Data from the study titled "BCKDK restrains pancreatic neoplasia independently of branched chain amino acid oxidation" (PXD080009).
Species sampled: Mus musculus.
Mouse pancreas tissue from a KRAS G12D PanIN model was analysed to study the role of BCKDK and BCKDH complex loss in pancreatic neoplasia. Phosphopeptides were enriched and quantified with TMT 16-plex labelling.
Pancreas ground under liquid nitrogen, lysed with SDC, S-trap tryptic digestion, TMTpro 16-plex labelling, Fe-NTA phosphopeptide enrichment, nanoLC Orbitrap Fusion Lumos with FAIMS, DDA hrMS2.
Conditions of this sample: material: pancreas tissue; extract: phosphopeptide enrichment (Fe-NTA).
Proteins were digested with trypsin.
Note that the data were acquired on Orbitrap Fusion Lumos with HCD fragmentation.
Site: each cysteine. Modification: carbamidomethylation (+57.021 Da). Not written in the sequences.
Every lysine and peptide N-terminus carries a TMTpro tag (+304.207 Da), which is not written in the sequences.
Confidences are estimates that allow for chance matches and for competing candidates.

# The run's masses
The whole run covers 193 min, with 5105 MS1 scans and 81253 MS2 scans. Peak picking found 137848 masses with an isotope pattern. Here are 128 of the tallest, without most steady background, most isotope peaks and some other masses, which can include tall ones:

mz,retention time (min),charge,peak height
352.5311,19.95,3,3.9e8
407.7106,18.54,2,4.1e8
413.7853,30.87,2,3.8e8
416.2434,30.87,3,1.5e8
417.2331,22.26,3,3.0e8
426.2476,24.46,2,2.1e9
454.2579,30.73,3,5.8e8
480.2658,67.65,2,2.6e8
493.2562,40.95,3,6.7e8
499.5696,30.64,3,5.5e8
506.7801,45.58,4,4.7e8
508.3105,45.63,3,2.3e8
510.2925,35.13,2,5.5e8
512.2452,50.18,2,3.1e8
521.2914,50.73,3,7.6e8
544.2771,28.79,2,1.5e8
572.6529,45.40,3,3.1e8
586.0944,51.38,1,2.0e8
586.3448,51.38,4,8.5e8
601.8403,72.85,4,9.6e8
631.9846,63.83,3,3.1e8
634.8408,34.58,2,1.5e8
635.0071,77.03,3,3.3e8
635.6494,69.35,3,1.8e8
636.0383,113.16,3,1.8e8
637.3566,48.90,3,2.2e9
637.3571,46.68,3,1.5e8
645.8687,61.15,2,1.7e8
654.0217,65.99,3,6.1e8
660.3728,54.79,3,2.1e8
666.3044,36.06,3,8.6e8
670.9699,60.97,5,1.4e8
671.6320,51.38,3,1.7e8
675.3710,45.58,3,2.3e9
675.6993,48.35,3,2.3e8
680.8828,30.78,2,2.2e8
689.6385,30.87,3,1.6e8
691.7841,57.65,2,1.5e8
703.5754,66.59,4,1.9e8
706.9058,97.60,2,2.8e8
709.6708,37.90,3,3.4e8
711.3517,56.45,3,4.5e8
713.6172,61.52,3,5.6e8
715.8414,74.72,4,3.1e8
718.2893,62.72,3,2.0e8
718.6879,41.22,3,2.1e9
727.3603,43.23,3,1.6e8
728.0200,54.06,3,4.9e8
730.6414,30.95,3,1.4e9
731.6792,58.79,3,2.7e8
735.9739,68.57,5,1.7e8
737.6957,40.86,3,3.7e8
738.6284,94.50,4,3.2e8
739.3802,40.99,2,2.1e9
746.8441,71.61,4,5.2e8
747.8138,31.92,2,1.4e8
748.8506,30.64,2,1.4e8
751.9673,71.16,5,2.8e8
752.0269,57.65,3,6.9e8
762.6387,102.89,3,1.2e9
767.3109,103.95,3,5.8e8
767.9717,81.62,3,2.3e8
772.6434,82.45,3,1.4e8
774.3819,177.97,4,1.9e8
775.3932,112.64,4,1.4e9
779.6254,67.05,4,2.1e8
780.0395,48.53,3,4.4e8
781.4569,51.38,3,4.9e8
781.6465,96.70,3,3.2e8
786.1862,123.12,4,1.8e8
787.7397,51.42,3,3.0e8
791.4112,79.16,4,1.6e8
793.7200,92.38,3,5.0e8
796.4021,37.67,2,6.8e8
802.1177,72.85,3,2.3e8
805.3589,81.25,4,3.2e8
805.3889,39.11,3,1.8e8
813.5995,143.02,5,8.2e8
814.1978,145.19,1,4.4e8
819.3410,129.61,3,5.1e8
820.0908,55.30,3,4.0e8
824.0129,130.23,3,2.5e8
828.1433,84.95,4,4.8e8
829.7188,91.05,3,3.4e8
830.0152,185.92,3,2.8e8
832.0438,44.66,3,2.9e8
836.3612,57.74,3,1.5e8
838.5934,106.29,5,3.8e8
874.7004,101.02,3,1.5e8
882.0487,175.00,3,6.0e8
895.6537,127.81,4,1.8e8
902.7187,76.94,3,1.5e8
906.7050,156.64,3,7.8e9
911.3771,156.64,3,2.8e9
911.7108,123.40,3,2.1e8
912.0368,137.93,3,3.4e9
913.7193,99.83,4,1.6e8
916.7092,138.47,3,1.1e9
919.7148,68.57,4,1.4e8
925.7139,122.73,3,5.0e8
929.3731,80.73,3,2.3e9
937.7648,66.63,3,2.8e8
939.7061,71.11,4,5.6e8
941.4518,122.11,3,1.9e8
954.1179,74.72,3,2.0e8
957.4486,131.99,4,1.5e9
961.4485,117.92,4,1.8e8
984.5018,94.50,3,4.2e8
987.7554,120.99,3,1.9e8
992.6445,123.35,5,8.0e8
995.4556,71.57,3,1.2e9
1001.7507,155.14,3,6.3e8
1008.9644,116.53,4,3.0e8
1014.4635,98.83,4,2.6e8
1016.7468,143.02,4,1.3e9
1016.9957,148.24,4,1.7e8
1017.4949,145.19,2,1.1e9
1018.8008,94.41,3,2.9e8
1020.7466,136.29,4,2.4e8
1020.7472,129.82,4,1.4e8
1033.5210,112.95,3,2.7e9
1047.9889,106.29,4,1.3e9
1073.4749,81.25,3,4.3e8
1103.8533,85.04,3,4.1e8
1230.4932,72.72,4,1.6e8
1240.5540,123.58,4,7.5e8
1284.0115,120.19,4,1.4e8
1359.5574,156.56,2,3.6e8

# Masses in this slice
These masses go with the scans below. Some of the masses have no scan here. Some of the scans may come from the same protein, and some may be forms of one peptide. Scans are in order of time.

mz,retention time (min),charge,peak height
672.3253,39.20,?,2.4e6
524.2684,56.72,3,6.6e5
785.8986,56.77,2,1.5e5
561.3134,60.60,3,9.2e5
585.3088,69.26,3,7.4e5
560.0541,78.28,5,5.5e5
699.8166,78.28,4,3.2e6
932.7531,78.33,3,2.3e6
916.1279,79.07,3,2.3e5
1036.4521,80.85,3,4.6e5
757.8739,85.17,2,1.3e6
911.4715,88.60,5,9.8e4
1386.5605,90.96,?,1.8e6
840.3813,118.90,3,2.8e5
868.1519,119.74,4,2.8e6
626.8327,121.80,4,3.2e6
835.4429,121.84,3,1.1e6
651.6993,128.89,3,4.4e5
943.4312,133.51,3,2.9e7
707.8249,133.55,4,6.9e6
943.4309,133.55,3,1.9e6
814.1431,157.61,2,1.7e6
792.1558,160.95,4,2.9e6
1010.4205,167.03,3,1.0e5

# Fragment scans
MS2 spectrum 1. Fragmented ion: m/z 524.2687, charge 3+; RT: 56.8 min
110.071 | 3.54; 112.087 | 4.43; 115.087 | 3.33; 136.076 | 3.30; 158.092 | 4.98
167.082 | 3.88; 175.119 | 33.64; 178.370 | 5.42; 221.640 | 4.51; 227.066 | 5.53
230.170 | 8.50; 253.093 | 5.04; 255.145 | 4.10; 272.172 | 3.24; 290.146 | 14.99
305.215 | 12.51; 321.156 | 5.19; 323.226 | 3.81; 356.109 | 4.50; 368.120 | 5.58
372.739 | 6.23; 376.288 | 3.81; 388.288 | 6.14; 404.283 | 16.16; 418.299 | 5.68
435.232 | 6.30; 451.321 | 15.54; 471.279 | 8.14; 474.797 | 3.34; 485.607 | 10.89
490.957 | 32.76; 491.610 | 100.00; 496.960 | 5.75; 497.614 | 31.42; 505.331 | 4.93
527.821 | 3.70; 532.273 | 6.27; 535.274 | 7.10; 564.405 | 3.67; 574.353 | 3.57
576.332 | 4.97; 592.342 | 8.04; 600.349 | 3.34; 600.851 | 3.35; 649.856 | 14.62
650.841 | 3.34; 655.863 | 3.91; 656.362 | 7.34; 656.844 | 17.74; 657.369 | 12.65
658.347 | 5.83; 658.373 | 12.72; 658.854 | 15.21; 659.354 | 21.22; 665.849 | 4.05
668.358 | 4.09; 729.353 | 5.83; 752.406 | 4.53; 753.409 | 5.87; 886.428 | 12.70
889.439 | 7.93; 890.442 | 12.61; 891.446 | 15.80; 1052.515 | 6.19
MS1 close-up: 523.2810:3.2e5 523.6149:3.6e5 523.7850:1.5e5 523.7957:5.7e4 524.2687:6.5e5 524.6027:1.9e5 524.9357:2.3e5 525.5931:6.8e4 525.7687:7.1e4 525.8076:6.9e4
Match: VPSRQS[Phospho]LEDR [probable, 95%]
Labelled peaks: y1+ (175.12), y2+ (290.15), y4+ (532.27), b1+ (404.28), b4++ (372.74), y1-NH3+ (158.09), y6-H3PO4+ (729.35), y9-H3PO4++ (535.27), b6-H3PO4++ (471.28), b7-H3PO4++ (527.82), b8-H3PO4++ (592.34), b9-H3PO4++ (649.86), a1+ (376.29), parent-H3PO4+++ (491.61), R-NH3 immonium (112.09), cleaved tag (305.22)

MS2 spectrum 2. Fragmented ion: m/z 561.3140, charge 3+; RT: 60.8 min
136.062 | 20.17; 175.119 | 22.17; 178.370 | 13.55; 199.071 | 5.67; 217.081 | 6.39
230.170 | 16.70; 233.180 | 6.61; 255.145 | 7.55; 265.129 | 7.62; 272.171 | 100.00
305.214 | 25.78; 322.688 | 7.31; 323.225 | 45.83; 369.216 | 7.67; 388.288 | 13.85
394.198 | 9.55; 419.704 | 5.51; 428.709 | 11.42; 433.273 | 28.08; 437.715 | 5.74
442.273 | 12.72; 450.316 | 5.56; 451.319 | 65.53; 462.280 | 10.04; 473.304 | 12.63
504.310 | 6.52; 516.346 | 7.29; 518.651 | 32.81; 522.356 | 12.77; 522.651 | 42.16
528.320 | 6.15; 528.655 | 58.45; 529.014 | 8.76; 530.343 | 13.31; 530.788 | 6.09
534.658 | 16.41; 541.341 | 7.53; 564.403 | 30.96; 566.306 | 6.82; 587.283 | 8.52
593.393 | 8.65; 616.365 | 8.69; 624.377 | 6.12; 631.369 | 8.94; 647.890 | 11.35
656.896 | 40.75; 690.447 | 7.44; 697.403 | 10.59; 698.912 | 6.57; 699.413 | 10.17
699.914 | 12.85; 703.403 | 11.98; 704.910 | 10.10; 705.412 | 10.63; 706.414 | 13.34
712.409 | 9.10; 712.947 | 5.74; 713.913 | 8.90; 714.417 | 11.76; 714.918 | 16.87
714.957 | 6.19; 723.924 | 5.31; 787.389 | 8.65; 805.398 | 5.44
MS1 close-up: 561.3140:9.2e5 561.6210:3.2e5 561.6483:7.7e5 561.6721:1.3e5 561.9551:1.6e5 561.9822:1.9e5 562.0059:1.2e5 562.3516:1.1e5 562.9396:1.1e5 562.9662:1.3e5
Match: AGEAQAHTAVGLPR [outside chance, 30%]
Labelled peaks: y1+ (175.12), y2+ (272.17), y4+ (442.27), y5+ (541.34), b2+ (433.27), y2-NH3+ (255.15), cleaved tag (305.21)

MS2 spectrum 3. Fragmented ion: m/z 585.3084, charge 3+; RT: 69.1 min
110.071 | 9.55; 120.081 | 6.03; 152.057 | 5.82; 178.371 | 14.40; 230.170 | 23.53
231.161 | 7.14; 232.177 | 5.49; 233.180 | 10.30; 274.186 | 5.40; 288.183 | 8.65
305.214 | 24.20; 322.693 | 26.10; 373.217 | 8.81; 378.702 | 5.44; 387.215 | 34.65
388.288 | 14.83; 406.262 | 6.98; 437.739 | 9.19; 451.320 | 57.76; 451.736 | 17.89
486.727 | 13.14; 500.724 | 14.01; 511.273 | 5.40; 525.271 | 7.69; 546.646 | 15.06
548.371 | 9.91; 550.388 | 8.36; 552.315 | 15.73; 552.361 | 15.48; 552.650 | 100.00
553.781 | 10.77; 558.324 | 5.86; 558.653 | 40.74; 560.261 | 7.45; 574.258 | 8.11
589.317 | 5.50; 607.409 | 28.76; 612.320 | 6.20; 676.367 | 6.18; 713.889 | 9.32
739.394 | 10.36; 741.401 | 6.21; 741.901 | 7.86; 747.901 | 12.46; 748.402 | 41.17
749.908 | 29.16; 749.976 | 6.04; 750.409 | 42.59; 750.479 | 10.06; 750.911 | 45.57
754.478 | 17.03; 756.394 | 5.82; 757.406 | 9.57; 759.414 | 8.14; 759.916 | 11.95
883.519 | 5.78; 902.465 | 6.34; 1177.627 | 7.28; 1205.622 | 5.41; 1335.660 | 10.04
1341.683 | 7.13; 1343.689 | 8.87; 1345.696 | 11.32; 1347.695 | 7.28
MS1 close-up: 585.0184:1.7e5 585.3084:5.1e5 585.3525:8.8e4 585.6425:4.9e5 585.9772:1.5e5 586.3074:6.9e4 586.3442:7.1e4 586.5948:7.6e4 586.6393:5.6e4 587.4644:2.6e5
Match: RNS[Phospho]EEFGVK [secure, 99%]
Labelled peaks: y1+ (451.32), y2+ (550.39), y3+ (607.41), y4+ (754.48), y5+ (883.52), b1++ (231.16), b2++ (288.18), b5++ (500.72), b6++ (574.26), b3-H3PO4++ (322.69), b4-H3PO4++ (387.22), b5-H3PO4+ (902.47), b5-H3PO4++ (451.74), b6-H3PO4++ (525.27), b7-H3PO4++ (553.78), b8-H3PO4+ (1205.62), parent-H3PO4+++ (552.65), F immonium (120.08), cleaved tag (305.21)

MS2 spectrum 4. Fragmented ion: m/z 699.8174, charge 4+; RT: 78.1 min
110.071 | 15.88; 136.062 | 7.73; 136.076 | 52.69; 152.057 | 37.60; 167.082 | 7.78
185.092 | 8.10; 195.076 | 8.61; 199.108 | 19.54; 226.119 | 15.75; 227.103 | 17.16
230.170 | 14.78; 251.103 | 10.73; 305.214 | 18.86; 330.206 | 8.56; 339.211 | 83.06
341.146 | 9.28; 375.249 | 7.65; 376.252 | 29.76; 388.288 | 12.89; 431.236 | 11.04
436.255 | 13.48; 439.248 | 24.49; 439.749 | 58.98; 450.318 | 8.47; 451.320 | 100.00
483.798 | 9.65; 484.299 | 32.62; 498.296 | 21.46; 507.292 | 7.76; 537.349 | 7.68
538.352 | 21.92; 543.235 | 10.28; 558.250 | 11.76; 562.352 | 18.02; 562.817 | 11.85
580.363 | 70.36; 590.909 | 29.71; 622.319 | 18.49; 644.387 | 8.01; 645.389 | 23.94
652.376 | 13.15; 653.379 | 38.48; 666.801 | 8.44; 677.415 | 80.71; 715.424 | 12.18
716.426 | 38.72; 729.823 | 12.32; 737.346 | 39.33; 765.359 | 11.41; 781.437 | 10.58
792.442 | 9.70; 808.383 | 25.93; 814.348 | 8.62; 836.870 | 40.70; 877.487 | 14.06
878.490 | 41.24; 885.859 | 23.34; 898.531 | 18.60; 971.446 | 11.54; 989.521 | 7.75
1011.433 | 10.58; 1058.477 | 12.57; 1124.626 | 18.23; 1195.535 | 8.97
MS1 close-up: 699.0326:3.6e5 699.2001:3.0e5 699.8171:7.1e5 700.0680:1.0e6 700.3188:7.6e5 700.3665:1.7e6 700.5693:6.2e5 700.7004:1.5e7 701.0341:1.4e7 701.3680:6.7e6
Match: MADDAYSHHS[Phospho]GVDYADPEK [secure, 99%]
Labelled peaks: y1+ (451.32), y2+ (580.36), y3+ (677.42), y3++ (339.21), y4+ (792.44), b1+ (436.26), b2+ (507.29), b3+ (622.32), b4+ (737.35), b5+ (808.38), b6+ (971.45), b7+ (1058.48), b8+ (1195.54), b9++ (666.80), b13++ (885.86), b13+++ (590.91), y2-H2O+ (562.35), y3-H2O++ (330.21), b11-H3PO4++ (729.82), b13-H3PO4++ (836.87), b16-H3PO4++ (1011.43), internal-PE-CO (199.11), internal-PE (227.10), internal-YS (251.10), H immonium (110.07), Y immonium (136.08), cleaved tag (305.21)

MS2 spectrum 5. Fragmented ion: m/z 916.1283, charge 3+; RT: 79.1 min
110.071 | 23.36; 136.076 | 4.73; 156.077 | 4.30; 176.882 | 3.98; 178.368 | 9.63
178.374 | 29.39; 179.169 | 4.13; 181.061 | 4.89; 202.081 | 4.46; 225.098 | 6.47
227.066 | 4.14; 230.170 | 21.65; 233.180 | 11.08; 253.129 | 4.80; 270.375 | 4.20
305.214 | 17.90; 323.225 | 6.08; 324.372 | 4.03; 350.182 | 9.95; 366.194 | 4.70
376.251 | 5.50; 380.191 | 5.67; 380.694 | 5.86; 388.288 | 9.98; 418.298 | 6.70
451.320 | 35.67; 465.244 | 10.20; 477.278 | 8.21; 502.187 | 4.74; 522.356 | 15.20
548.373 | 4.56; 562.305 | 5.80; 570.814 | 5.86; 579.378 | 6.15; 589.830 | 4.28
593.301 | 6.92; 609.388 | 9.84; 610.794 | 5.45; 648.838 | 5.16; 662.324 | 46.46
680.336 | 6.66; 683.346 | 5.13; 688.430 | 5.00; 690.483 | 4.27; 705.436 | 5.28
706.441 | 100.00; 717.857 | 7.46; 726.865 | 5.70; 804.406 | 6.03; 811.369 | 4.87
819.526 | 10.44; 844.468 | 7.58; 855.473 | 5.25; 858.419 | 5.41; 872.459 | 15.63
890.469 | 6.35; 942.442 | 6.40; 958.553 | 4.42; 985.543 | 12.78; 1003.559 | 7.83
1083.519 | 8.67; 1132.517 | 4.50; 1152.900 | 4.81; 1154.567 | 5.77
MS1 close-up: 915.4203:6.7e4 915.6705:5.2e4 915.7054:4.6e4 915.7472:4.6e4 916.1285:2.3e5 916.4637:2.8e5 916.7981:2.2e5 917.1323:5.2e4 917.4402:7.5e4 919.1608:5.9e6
Match: CQS[Phospho]PILHSSSSASSNIPSAK [secure, 98%]
Labelled peaks: y1+ (451.32), y2+ (522.36), y3+ (609.39), y4+ (706.44), y5+ (819.53), b1+ (465.24), b2+ (593.30), b6+ (1083.52), b7++ (610.79), y4-H2O+ (688.43), b3-H3PO4+ (662.32), b5-H3PO4+ (872.46), b6-H3PO4+ (985.54), b9-H3PO4++ (648.84), b12-H2O++ (811.37), b14-H3PO4++ (858.42), internal-SN (202.08), internal-HS (225.10), H immonium (110.07), cleaved tag (305.21)

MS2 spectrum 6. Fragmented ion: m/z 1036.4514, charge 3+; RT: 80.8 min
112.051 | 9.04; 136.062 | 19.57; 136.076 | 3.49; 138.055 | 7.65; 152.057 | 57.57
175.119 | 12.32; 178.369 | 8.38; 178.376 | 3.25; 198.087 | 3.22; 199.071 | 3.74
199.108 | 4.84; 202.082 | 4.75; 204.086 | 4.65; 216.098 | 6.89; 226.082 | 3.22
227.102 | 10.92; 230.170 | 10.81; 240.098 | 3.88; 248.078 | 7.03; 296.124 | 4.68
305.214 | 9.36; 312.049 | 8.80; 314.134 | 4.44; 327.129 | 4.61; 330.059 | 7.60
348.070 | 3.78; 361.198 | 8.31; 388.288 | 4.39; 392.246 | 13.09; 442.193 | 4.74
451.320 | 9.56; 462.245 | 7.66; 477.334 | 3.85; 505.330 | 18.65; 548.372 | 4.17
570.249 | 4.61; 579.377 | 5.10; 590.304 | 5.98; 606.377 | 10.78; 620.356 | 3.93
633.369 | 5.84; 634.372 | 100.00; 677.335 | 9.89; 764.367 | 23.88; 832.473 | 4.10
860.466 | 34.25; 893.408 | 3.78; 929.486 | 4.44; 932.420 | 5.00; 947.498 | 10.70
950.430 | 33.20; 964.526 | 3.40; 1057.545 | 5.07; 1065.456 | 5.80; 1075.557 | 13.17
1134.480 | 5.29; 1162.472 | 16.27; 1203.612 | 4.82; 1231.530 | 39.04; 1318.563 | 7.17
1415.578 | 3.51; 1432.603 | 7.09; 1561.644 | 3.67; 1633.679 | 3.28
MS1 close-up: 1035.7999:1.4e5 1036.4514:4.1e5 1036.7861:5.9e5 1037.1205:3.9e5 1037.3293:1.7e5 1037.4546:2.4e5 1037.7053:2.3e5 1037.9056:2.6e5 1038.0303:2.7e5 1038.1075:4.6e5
Match: SLEPESQQSSAENSPS[Phospho]DGESSQTWR [secure, 98%]
Labelled peaks: y1+ (175.12), y2+ (361.20), y3+ (462.25), y4+ (590.30), y5+ (677.34), y6+ (764.37), y7+ (893.41), y8+ (950.43), y9+ (1065.46), b1+ (392.25), b2+ (505.33), b3+ (634.37), b5+ (860.47), b6+ (947.50), b7+ (1075.56), b8+ (1203.61), y8-H2O+ (932.42), y10-H3PO4+ (1134.48), y11-H3PO4+ (1231.53), y12-H3PO4+ (1318.56), y13-H3PO4+ (1432.60), y14-H3PO4+ (1561.64), b6-H2O+ (929.49), b7-H2O+ (1057.55), a2+ (477.33), a3+ (606.38), a5+ (832.47), internal-SQ-H2O (198.09), internal-EP-CO (199.11), internal-NS (202.08), internal-SQ (216.10), internal-EP (227.10), internal-PES-H2O (296.12), internal-PES (314.13), internal-PESQ (442.19), internal-PESQQ (570.25), cleaved tag (305.21)

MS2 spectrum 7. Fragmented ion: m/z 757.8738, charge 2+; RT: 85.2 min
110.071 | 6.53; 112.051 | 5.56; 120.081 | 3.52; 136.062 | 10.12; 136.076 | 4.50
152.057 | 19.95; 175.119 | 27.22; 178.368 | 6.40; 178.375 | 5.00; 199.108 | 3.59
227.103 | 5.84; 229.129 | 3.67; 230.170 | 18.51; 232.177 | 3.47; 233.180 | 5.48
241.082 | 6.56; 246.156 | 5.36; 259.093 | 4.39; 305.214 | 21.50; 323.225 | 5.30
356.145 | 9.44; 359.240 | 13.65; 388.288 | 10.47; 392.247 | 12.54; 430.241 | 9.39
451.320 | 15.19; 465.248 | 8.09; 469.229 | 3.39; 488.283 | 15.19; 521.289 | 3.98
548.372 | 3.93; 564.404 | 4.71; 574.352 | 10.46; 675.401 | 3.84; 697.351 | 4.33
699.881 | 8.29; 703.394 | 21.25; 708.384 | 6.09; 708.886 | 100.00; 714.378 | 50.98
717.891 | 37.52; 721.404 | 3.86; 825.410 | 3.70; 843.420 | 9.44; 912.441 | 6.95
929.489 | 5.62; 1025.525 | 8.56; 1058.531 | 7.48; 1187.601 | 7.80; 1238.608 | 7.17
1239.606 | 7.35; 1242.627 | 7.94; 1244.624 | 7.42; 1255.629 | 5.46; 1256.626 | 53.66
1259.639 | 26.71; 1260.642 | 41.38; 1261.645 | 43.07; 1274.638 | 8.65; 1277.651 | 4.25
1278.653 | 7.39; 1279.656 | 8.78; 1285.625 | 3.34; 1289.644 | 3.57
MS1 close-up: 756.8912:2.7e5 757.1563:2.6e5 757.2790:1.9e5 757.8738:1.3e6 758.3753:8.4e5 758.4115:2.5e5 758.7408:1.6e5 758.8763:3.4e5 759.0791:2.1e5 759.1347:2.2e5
Match: SLS[Phospho]EPEELAR [secure, 99%]
Labelled peaks: y1+ (175.12), y2+ (246.16), y3+ (359.24), y4+ (488.28), y6+ (714.38), y7+ (843.42), b1+ (392.25), y2-NH3+ (229.13), y6-NH3+ (697.35), y7-H2O+ (825.41), y8-H3PO4+ (912.44), y9-H3PO4+ (1025.53), b3-H3PO4+ (574.35), b4-H3PO4+ (703.39), b6-H3PO4+ (929.49), b7-H3PO4+ (1058.53), parent-H3PO4++ (708.89), internal-EPE (356.15), internal-PEEL (469.23), cleaved tag (305.21)

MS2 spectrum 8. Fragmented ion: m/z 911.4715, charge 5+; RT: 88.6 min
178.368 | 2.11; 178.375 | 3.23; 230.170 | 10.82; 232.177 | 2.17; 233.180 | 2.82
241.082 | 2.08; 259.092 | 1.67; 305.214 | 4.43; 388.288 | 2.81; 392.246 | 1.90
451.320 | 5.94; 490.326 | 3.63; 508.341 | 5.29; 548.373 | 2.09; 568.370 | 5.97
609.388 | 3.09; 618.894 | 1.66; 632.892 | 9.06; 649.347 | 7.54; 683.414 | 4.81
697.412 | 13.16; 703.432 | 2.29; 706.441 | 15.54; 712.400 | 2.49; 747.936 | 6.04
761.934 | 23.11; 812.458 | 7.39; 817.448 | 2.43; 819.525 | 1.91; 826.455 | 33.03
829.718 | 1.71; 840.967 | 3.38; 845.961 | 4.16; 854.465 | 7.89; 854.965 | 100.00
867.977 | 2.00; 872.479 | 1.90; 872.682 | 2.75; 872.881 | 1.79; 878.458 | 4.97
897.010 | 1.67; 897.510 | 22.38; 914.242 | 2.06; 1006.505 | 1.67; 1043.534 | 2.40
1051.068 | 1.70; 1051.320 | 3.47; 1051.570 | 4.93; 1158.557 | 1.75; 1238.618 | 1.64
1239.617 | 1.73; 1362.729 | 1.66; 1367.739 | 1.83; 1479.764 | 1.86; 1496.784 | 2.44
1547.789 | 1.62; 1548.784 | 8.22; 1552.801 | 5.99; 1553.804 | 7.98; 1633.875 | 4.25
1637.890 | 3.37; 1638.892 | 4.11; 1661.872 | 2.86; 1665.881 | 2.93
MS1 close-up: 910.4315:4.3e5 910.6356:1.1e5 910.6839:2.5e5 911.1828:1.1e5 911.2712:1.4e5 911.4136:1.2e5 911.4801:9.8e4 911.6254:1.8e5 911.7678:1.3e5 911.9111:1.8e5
Match: unassigned

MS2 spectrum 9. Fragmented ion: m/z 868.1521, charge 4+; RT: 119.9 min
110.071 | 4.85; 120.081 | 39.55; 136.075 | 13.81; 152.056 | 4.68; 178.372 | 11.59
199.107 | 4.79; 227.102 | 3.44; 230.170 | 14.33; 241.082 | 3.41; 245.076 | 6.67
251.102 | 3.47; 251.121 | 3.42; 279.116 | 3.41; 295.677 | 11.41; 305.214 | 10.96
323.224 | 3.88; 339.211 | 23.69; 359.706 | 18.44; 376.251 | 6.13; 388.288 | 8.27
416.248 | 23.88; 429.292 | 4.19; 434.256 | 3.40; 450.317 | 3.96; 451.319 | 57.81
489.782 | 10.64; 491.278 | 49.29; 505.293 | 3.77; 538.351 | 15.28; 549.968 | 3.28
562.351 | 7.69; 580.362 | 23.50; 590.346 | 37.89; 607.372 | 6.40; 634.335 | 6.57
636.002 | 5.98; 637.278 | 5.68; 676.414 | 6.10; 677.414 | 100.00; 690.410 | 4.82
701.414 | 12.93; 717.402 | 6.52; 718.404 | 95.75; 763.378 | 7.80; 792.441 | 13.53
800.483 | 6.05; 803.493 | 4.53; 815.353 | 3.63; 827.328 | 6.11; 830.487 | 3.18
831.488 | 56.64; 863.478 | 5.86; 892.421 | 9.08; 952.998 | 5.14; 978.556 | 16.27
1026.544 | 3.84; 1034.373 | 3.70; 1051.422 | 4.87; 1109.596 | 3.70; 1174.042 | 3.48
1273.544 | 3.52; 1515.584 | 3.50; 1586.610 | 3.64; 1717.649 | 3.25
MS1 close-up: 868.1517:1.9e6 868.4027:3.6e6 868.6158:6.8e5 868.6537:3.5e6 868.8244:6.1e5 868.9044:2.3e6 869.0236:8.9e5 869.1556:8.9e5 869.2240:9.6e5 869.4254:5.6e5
Match: ADVQLFMADDAYSHHS[Phospho]GVDYADPEK [uncertain, 45%]; ADVQLFMADDAYS[Phospho]HHSGVDYADPEK [uncertain, 40%]; ADVQLFMADDAY[Phospho]SHHSGVDYADPEK [outside chance, 15%]
Labelled peaks for the first candidate: y1+ (451.32), y2+ (580.36), y3+ (677.41), y3++ (339.21), y4+ (792.44), y5+ (863.48), y6+ (1026.54), b1+ (376.25), b2+ (491.28), b3+ (590.35), b4+ (718.40), b5+ (831.49), b6+ (978.56), b7+ (1109.60), b19+++ (815.35), a3+ (562.35), a4+ (690.41), a5+ (803.49), internal-PE-CO (199.11), internal-PE (227.10), internal-YS (251.10), internal-FM-CO (251.12), internal-FM (279.12), H immonium (110.07), F immonium (120.08), Y immonium (136.08), cleaved tag (305.21)

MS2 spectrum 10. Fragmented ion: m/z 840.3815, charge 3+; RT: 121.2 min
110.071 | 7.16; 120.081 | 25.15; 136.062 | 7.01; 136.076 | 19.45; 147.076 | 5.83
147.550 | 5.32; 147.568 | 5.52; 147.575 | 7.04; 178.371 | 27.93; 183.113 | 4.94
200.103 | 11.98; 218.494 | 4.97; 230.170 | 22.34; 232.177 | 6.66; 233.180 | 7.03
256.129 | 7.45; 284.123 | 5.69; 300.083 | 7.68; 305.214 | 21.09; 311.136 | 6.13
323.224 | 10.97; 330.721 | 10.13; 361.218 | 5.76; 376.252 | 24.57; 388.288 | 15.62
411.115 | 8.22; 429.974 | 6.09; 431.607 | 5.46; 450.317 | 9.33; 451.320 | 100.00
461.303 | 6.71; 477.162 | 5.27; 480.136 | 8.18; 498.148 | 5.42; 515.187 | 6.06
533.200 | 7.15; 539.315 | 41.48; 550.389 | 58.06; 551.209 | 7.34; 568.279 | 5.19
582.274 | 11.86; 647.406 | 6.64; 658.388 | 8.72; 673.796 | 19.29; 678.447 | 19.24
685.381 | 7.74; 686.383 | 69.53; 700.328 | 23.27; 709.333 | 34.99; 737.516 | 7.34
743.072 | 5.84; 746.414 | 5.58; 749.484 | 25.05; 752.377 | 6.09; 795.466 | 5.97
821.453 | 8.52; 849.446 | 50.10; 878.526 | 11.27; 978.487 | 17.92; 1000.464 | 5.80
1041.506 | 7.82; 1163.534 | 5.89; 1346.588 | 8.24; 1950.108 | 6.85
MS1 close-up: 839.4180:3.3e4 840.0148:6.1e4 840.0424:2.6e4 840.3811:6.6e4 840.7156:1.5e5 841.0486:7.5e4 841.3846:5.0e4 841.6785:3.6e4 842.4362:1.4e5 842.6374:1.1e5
Match: AYFYES[Phospho]DDS[Phospho]VEAQVK [secure, 99%]
Labelled peaks: y1+ (451.32), y2+ (550.39), y3+ (678.45), y4+ (749.48), y5+ (878.53), b1+ (376.25), b2+ (539.32), b3+ (686.38), b4+ (849.45), b5+ (978.49), a3+ (658.39), a4+ (821.45), internal-AQ (200.10), F immonium (120.08), Y immonium (136.08), cleaved tag (305.21)

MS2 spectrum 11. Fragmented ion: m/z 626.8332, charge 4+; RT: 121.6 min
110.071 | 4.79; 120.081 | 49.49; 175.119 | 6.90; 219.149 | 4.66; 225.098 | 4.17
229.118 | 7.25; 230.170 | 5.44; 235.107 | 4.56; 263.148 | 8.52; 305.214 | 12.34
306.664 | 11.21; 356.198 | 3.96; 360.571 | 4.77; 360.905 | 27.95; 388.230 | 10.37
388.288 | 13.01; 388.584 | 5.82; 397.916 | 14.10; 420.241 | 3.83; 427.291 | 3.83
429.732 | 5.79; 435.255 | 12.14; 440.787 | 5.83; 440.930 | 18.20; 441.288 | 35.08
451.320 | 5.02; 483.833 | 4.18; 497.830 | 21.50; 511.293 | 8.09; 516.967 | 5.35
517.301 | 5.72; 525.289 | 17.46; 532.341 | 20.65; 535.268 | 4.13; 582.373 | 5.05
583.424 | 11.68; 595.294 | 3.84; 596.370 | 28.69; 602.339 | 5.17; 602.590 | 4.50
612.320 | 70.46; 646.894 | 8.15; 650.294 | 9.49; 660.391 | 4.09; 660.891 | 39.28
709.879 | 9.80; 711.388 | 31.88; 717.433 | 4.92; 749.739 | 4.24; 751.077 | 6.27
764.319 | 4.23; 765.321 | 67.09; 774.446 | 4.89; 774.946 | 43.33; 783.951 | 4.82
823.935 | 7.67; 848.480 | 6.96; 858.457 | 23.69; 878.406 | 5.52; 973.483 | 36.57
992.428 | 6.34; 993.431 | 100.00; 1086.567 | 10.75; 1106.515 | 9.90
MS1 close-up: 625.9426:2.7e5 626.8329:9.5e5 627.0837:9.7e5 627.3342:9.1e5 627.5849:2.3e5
Match: SGKLS[Phospho]QELDFVSHNVR [secure, 98%]
Labelled peaks: y1+ (175.12), y3+ (388.23), y4+ (525.29), y4++ (263.15), y5+ (612.32), y5++ (306.66), y6+ (711.39), y6++ (356.20), y7+ (858.46), y7++ (429.73), y8+ (973.48), y9+ (1086.57), b3++ (441.29), b4++ (497.83), b7++ (709.88), b9++ (823.94), y5-NH3+ (595.29), b5-H3PO4++ (532.34), b6-H3PO4++ (596.37), b7-H3PO4++ (660.89), b8-H3PO4++ (717.43), b9-H3PO4++ (774.95), b10-H3PO4++ (848.48), parent-H3PO4++++ (602.34), internal-SH (225.10), internal-LD (229.12), H immonium (110.07), F immonium (120.08), cleaved tag (305.21), parent-H3PO4++++ iso1 (602.59)

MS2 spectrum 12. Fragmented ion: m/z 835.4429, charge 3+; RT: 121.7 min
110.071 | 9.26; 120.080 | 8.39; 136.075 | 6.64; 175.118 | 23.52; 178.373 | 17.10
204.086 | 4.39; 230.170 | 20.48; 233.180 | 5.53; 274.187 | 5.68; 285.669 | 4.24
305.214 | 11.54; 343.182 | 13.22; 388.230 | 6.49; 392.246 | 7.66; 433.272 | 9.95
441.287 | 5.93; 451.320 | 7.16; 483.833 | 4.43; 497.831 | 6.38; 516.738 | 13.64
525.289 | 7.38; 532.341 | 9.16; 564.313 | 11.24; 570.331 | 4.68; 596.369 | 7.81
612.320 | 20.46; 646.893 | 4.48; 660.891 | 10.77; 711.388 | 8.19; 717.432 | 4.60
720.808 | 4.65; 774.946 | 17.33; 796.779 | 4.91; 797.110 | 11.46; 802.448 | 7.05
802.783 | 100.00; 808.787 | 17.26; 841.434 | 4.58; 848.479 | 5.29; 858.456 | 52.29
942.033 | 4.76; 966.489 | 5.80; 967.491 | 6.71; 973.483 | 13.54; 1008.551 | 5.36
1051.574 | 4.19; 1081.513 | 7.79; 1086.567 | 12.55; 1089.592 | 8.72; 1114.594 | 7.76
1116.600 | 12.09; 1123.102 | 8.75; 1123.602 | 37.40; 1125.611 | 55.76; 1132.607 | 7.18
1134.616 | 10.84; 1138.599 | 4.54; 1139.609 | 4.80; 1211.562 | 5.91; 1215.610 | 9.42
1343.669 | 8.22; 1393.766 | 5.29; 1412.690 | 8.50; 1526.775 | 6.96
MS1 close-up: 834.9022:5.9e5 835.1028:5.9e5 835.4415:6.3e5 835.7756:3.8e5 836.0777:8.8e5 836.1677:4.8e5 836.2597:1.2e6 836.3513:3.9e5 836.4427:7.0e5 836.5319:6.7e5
The same neutral mass as scan 11, in a different charge state and at about the same time. The peaks in common include scan 11's y1+, y3+, y4+, y5+, y6+, y7+, y8+ and y9+.
Match: SGKLS[Phospho]QELDFVSHNVR [secure, 99%]
Labelled peaks: y1+ (175.12), y2+ (274.19), y3+ (388.23), y4+ (525.29), y5+ (612.32), y6+ (711.39), y7+ (858.46), y8+ (973.48), y9+ (1086.57), y10+ (1215.61), y11+ (1343.67), b1+ (392.25), b3++ (441.29), b4++ (497.83), y7-NH3+ (841.43), y12-H3PO4+ (1412.69), b5-H3PO4++ (532.34), b6-H3PO4++ (596.37), b7-H3PO4++ (660.89), b8-H3PO4++ (717.43), b9-H3PO4++ (774.95), b10-H3PO4++ (848.48), parent-H3PO4+++ (802.78), H immonium (110.07), F immonium (120.08), cleaved tag (305.21)

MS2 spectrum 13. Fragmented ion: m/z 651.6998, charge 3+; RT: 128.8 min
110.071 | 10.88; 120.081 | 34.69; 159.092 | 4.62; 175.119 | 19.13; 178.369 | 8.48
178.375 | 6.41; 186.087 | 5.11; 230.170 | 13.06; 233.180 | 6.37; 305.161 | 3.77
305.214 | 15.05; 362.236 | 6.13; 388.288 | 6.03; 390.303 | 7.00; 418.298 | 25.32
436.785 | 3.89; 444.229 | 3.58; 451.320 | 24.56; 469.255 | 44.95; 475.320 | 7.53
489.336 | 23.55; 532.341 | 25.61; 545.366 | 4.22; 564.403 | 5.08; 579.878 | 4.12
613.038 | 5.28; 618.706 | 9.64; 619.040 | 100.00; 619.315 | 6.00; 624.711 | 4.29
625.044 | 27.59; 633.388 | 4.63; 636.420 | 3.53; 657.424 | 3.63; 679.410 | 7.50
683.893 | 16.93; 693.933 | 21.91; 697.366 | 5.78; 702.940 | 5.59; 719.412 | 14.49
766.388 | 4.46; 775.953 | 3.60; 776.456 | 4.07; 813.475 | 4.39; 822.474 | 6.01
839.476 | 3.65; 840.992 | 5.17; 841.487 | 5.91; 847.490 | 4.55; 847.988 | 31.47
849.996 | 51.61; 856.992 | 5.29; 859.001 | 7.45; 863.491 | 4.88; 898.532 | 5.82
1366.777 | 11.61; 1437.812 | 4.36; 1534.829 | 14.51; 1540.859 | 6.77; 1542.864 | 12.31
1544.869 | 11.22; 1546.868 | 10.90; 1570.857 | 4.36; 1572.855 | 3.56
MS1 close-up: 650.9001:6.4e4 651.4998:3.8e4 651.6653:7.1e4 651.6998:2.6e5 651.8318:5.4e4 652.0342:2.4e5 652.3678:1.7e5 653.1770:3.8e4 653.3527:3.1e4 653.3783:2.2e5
Match: LAPAKS[Phospho]LDFFR [secure, 99%]
Labelled peaks: y1+ (175.12), y3+ (469.26), y5+ (697.37), b1+ (418.30), b2+ (489.34), b4+ (657.42), b5++ (545.37), y2-NH3+ (305.16), y6-H3PO4+ (766.39), y9-H3PO4+ (1366.78), y9-H3PO4++ (683.89), y10-H3PO4+ (1437.81), y10-H3PO4++ (719.41), b6-H3PO4++ (579.88), b7-H3PO4++ (636.42), b8-H3PO4++ (693.93), a1+ (390.30), parent-H3PO4+++ (619.04), F immonium (120.08), cleaved tag (305.21)

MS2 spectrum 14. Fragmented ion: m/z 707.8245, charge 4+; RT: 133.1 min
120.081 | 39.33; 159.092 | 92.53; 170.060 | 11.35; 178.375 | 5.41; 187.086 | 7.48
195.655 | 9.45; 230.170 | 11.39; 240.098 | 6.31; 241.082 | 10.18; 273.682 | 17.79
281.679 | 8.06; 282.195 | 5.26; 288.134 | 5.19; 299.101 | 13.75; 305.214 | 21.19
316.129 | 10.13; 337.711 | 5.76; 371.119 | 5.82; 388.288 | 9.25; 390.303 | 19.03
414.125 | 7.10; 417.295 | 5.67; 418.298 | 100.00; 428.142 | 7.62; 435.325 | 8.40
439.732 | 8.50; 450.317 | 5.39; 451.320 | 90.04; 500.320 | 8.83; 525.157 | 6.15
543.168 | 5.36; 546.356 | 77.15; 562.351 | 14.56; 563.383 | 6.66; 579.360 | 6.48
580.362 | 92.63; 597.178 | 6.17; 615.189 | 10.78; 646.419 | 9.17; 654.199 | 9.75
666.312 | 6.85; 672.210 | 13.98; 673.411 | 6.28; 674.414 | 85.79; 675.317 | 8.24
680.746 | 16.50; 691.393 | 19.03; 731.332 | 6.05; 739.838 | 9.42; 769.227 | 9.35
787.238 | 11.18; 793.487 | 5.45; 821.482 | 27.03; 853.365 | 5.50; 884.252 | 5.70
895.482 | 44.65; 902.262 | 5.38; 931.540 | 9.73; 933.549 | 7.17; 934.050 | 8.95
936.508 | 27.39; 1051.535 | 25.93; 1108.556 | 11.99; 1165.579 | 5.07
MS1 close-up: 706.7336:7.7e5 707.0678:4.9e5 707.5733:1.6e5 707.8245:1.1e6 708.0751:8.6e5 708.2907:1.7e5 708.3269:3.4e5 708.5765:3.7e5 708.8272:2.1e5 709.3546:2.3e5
Match: IQQFDDGGS[Phospho]DEEDIWEEK [secure, 99%]
Labelled peaks: y1+ (451.32), y2+ (580.36), y4+ (895.48), b1+ (418.30), b2+ (546.36), b3+ (674.41), b4+ (821.48), b5+ (936.51), b6+ (1051.54), b7+ (1108.56), b8+ (1165.58), y2-H2O+ (562.35), y2-H2O++ (281.68), y3-H2O+ (691.39), y4-NH3++ (439.73), a1+ (390.30), a3+ (646.42), a4+ (793.49), internal-WE-CO (288.13), internal-WE (316.13), F immonium (120.08), W immonium (159.09), cleaved tag (305.21)

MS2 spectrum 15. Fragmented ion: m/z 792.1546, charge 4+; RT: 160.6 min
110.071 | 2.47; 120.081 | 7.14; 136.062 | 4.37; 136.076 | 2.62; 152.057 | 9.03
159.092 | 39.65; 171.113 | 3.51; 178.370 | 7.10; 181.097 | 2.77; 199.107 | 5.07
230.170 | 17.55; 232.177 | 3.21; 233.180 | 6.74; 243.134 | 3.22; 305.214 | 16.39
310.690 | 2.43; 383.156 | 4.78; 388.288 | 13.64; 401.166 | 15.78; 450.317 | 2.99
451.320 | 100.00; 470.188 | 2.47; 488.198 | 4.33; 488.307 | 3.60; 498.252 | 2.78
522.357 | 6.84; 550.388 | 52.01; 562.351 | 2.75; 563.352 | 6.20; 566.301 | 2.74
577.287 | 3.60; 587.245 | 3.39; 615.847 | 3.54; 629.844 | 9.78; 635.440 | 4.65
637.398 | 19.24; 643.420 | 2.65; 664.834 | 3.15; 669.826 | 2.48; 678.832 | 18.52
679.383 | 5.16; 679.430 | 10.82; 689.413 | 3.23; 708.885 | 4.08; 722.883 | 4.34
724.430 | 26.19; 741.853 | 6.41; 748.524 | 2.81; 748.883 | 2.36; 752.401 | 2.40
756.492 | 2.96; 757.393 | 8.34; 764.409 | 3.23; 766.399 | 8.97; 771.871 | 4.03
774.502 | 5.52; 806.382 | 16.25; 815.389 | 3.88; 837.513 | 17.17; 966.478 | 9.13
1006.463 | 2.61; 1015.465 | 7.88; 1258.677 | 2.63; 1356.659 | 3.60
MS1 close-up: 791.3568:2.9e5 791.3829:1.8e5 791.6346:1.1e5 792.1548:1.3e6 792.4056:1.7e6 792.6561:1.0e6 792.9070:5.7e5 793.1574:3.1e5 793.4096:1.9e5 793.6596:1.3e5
Match: RLSNASAS[Phospho]GQWSPTSDWILSWK [uncertain, 55%]; RLSNAS[Phospho]ASGQWSPTSDWILSWK [outside chance, 30%]
Labelled peaks for the first candidate: y1+ (451.32), y2+ (637.40), y3+ (724.43), y4+ (837.51), b10+ (1356.66), b10++ (678.83), b11++ (771.87), b12++ (815.39), b16++ (1015.47), y2-NH3++ (310.69), b3-H2O+ (643.42), b8-H2O++ (577.29), b10-H3PO4+ (1258.68), b10-H3PO4++ (629.84), b10-H2O++ (669.83), b11-H3PO4++ (722.88), b12-H3PO4++ (766.40), b12-H2O++ (806.38), b16-H3PO4++ (966.48), b16-H2O++ (1006.46), internal-PT-CO (171.11), internal-PT-H2O (181.10), internal-PT (199.11), internal-PTSD (401.17), internal-PTSDW (587.25), W immonium (159.09), cleaved tag (305.21)

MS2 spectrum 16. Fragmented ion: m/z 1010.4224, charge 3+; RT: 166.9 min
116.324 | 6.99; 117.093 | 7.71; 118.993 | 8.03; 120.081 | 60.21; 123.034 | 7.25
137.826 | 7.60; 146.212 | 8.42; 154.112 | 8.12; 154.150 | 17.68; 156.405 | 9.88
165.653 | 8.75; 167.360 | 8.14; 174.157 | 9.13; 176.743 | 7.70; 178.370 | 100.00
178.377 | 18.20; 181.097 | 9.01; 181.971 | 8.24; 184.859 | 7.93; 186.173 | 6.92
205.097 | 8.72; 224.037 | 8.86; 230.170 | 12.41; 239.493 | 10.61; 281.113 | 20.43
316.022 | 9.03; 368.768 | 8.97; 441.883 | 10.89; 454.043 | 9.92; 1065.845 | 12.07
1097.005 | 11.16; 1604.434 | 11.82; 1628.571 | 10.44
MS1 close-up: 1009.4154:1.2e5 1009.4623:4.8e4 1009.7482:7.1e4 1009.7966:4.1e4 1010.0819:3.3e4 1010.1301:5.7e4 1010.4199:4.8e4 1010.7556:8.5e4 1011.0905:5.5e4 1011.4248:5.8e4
Match: no peptide assigned

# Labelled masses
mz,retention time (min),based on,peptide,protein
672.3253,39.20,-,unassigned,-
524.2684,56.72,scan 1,VPSRQS[Phospho]LEDR,Tjp3
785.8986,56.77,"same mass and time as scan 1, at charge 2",VPSRQS[Phospho]LEDR,Tjp3
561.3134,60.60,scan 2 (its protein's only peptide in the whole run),AGEAQAHTAVGLPR (only a guess),"Pwwp4a, if the peptide is right (rests on one peptide)"
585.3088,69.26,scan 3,RNS[Phospho]EEFGVK,Tjp3
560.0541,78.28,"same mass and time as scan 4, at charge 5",MADDAYSHHS[Phospho]GVDYADPEK,Cav2
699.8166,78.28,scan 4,MADDAYSHHS[Phospho]GVDYADPEK,Cav2
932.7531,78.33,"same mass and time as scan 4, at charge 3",MADDAYSHHS[Phospho]GVDYADPEK,Cav2
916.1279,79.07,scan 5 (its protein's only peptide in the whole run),CQS[Phospho]PILHSSSSASSNIPSAK,Ifi204 (rests on one peptide)
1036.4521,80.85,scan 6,SLEPESQQSSAENSPS[Phospho]DGESSQTWR,Hid1
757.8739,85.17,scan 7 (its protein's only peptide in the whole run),SLS[Phospho]EPEELAR,Fam53a (rests on one peptide)
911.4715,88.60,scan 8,unassigned,-
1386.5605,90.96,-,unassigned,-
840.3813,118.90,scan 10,AYFYES[Phospho]DDS[Phospho]VEAQVK,Dennd1b
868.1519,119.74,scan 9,ADVQLFMADDAYSHHS[Phospho]GVDYADPEK (site uncertain),Cav2
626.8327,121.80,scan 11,SGKLS[Phospho]QELDFVSHNVR,Nucb1
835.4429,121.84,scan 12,SGKLS[Phospho]QELDFVSHNVR,Nucb1
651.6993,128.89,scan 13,LAPAKS[Phospho]LDFFR,Dennd1b
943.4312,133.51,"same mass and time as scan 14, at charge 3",IQQFDDGGS[Phospho]DEEDIWEEK,Ppp6r3
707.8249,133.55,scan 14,IQQFDDGGS[Phospho]DEEDIWEEK,Ppp6r3
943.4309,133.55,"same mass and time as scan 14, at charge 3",IQQFDDGGS[Phospho]DEEDIWEEK,Ppp6r3
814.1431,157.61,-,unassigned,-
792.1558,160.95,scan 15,RLSNASAS[Phospho]GQWSPTSDWILSWK (site uncertain),Hid1
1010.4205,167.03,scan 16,unassigned,-

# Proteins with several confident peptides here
- Scans 1 and 3: 2 peptides of Tight junction protein ZO-3 (Tjp3, Q9QXY1). These scans cover residues 193-201 and 354-363 of its 905 residues.
- Scans 4 and 9: 2 peptides of Caveolin-2 (Cav2, Q9WVC3). These scans cover residues 8-32 of its 162 residues.
- Scans 6 and 15: 2 peptides of Protein HID1 (Hid1, Q8R1F6). These scans cover residues 640-664 and 668-689 of its 788 residues.
- Scans 10 and 13: 2 peptides of DENN domain-containing protein 1B (Dennd1b, Q3U1T9). These scans cover residues 525-539 and 566-576 of its 766 residues.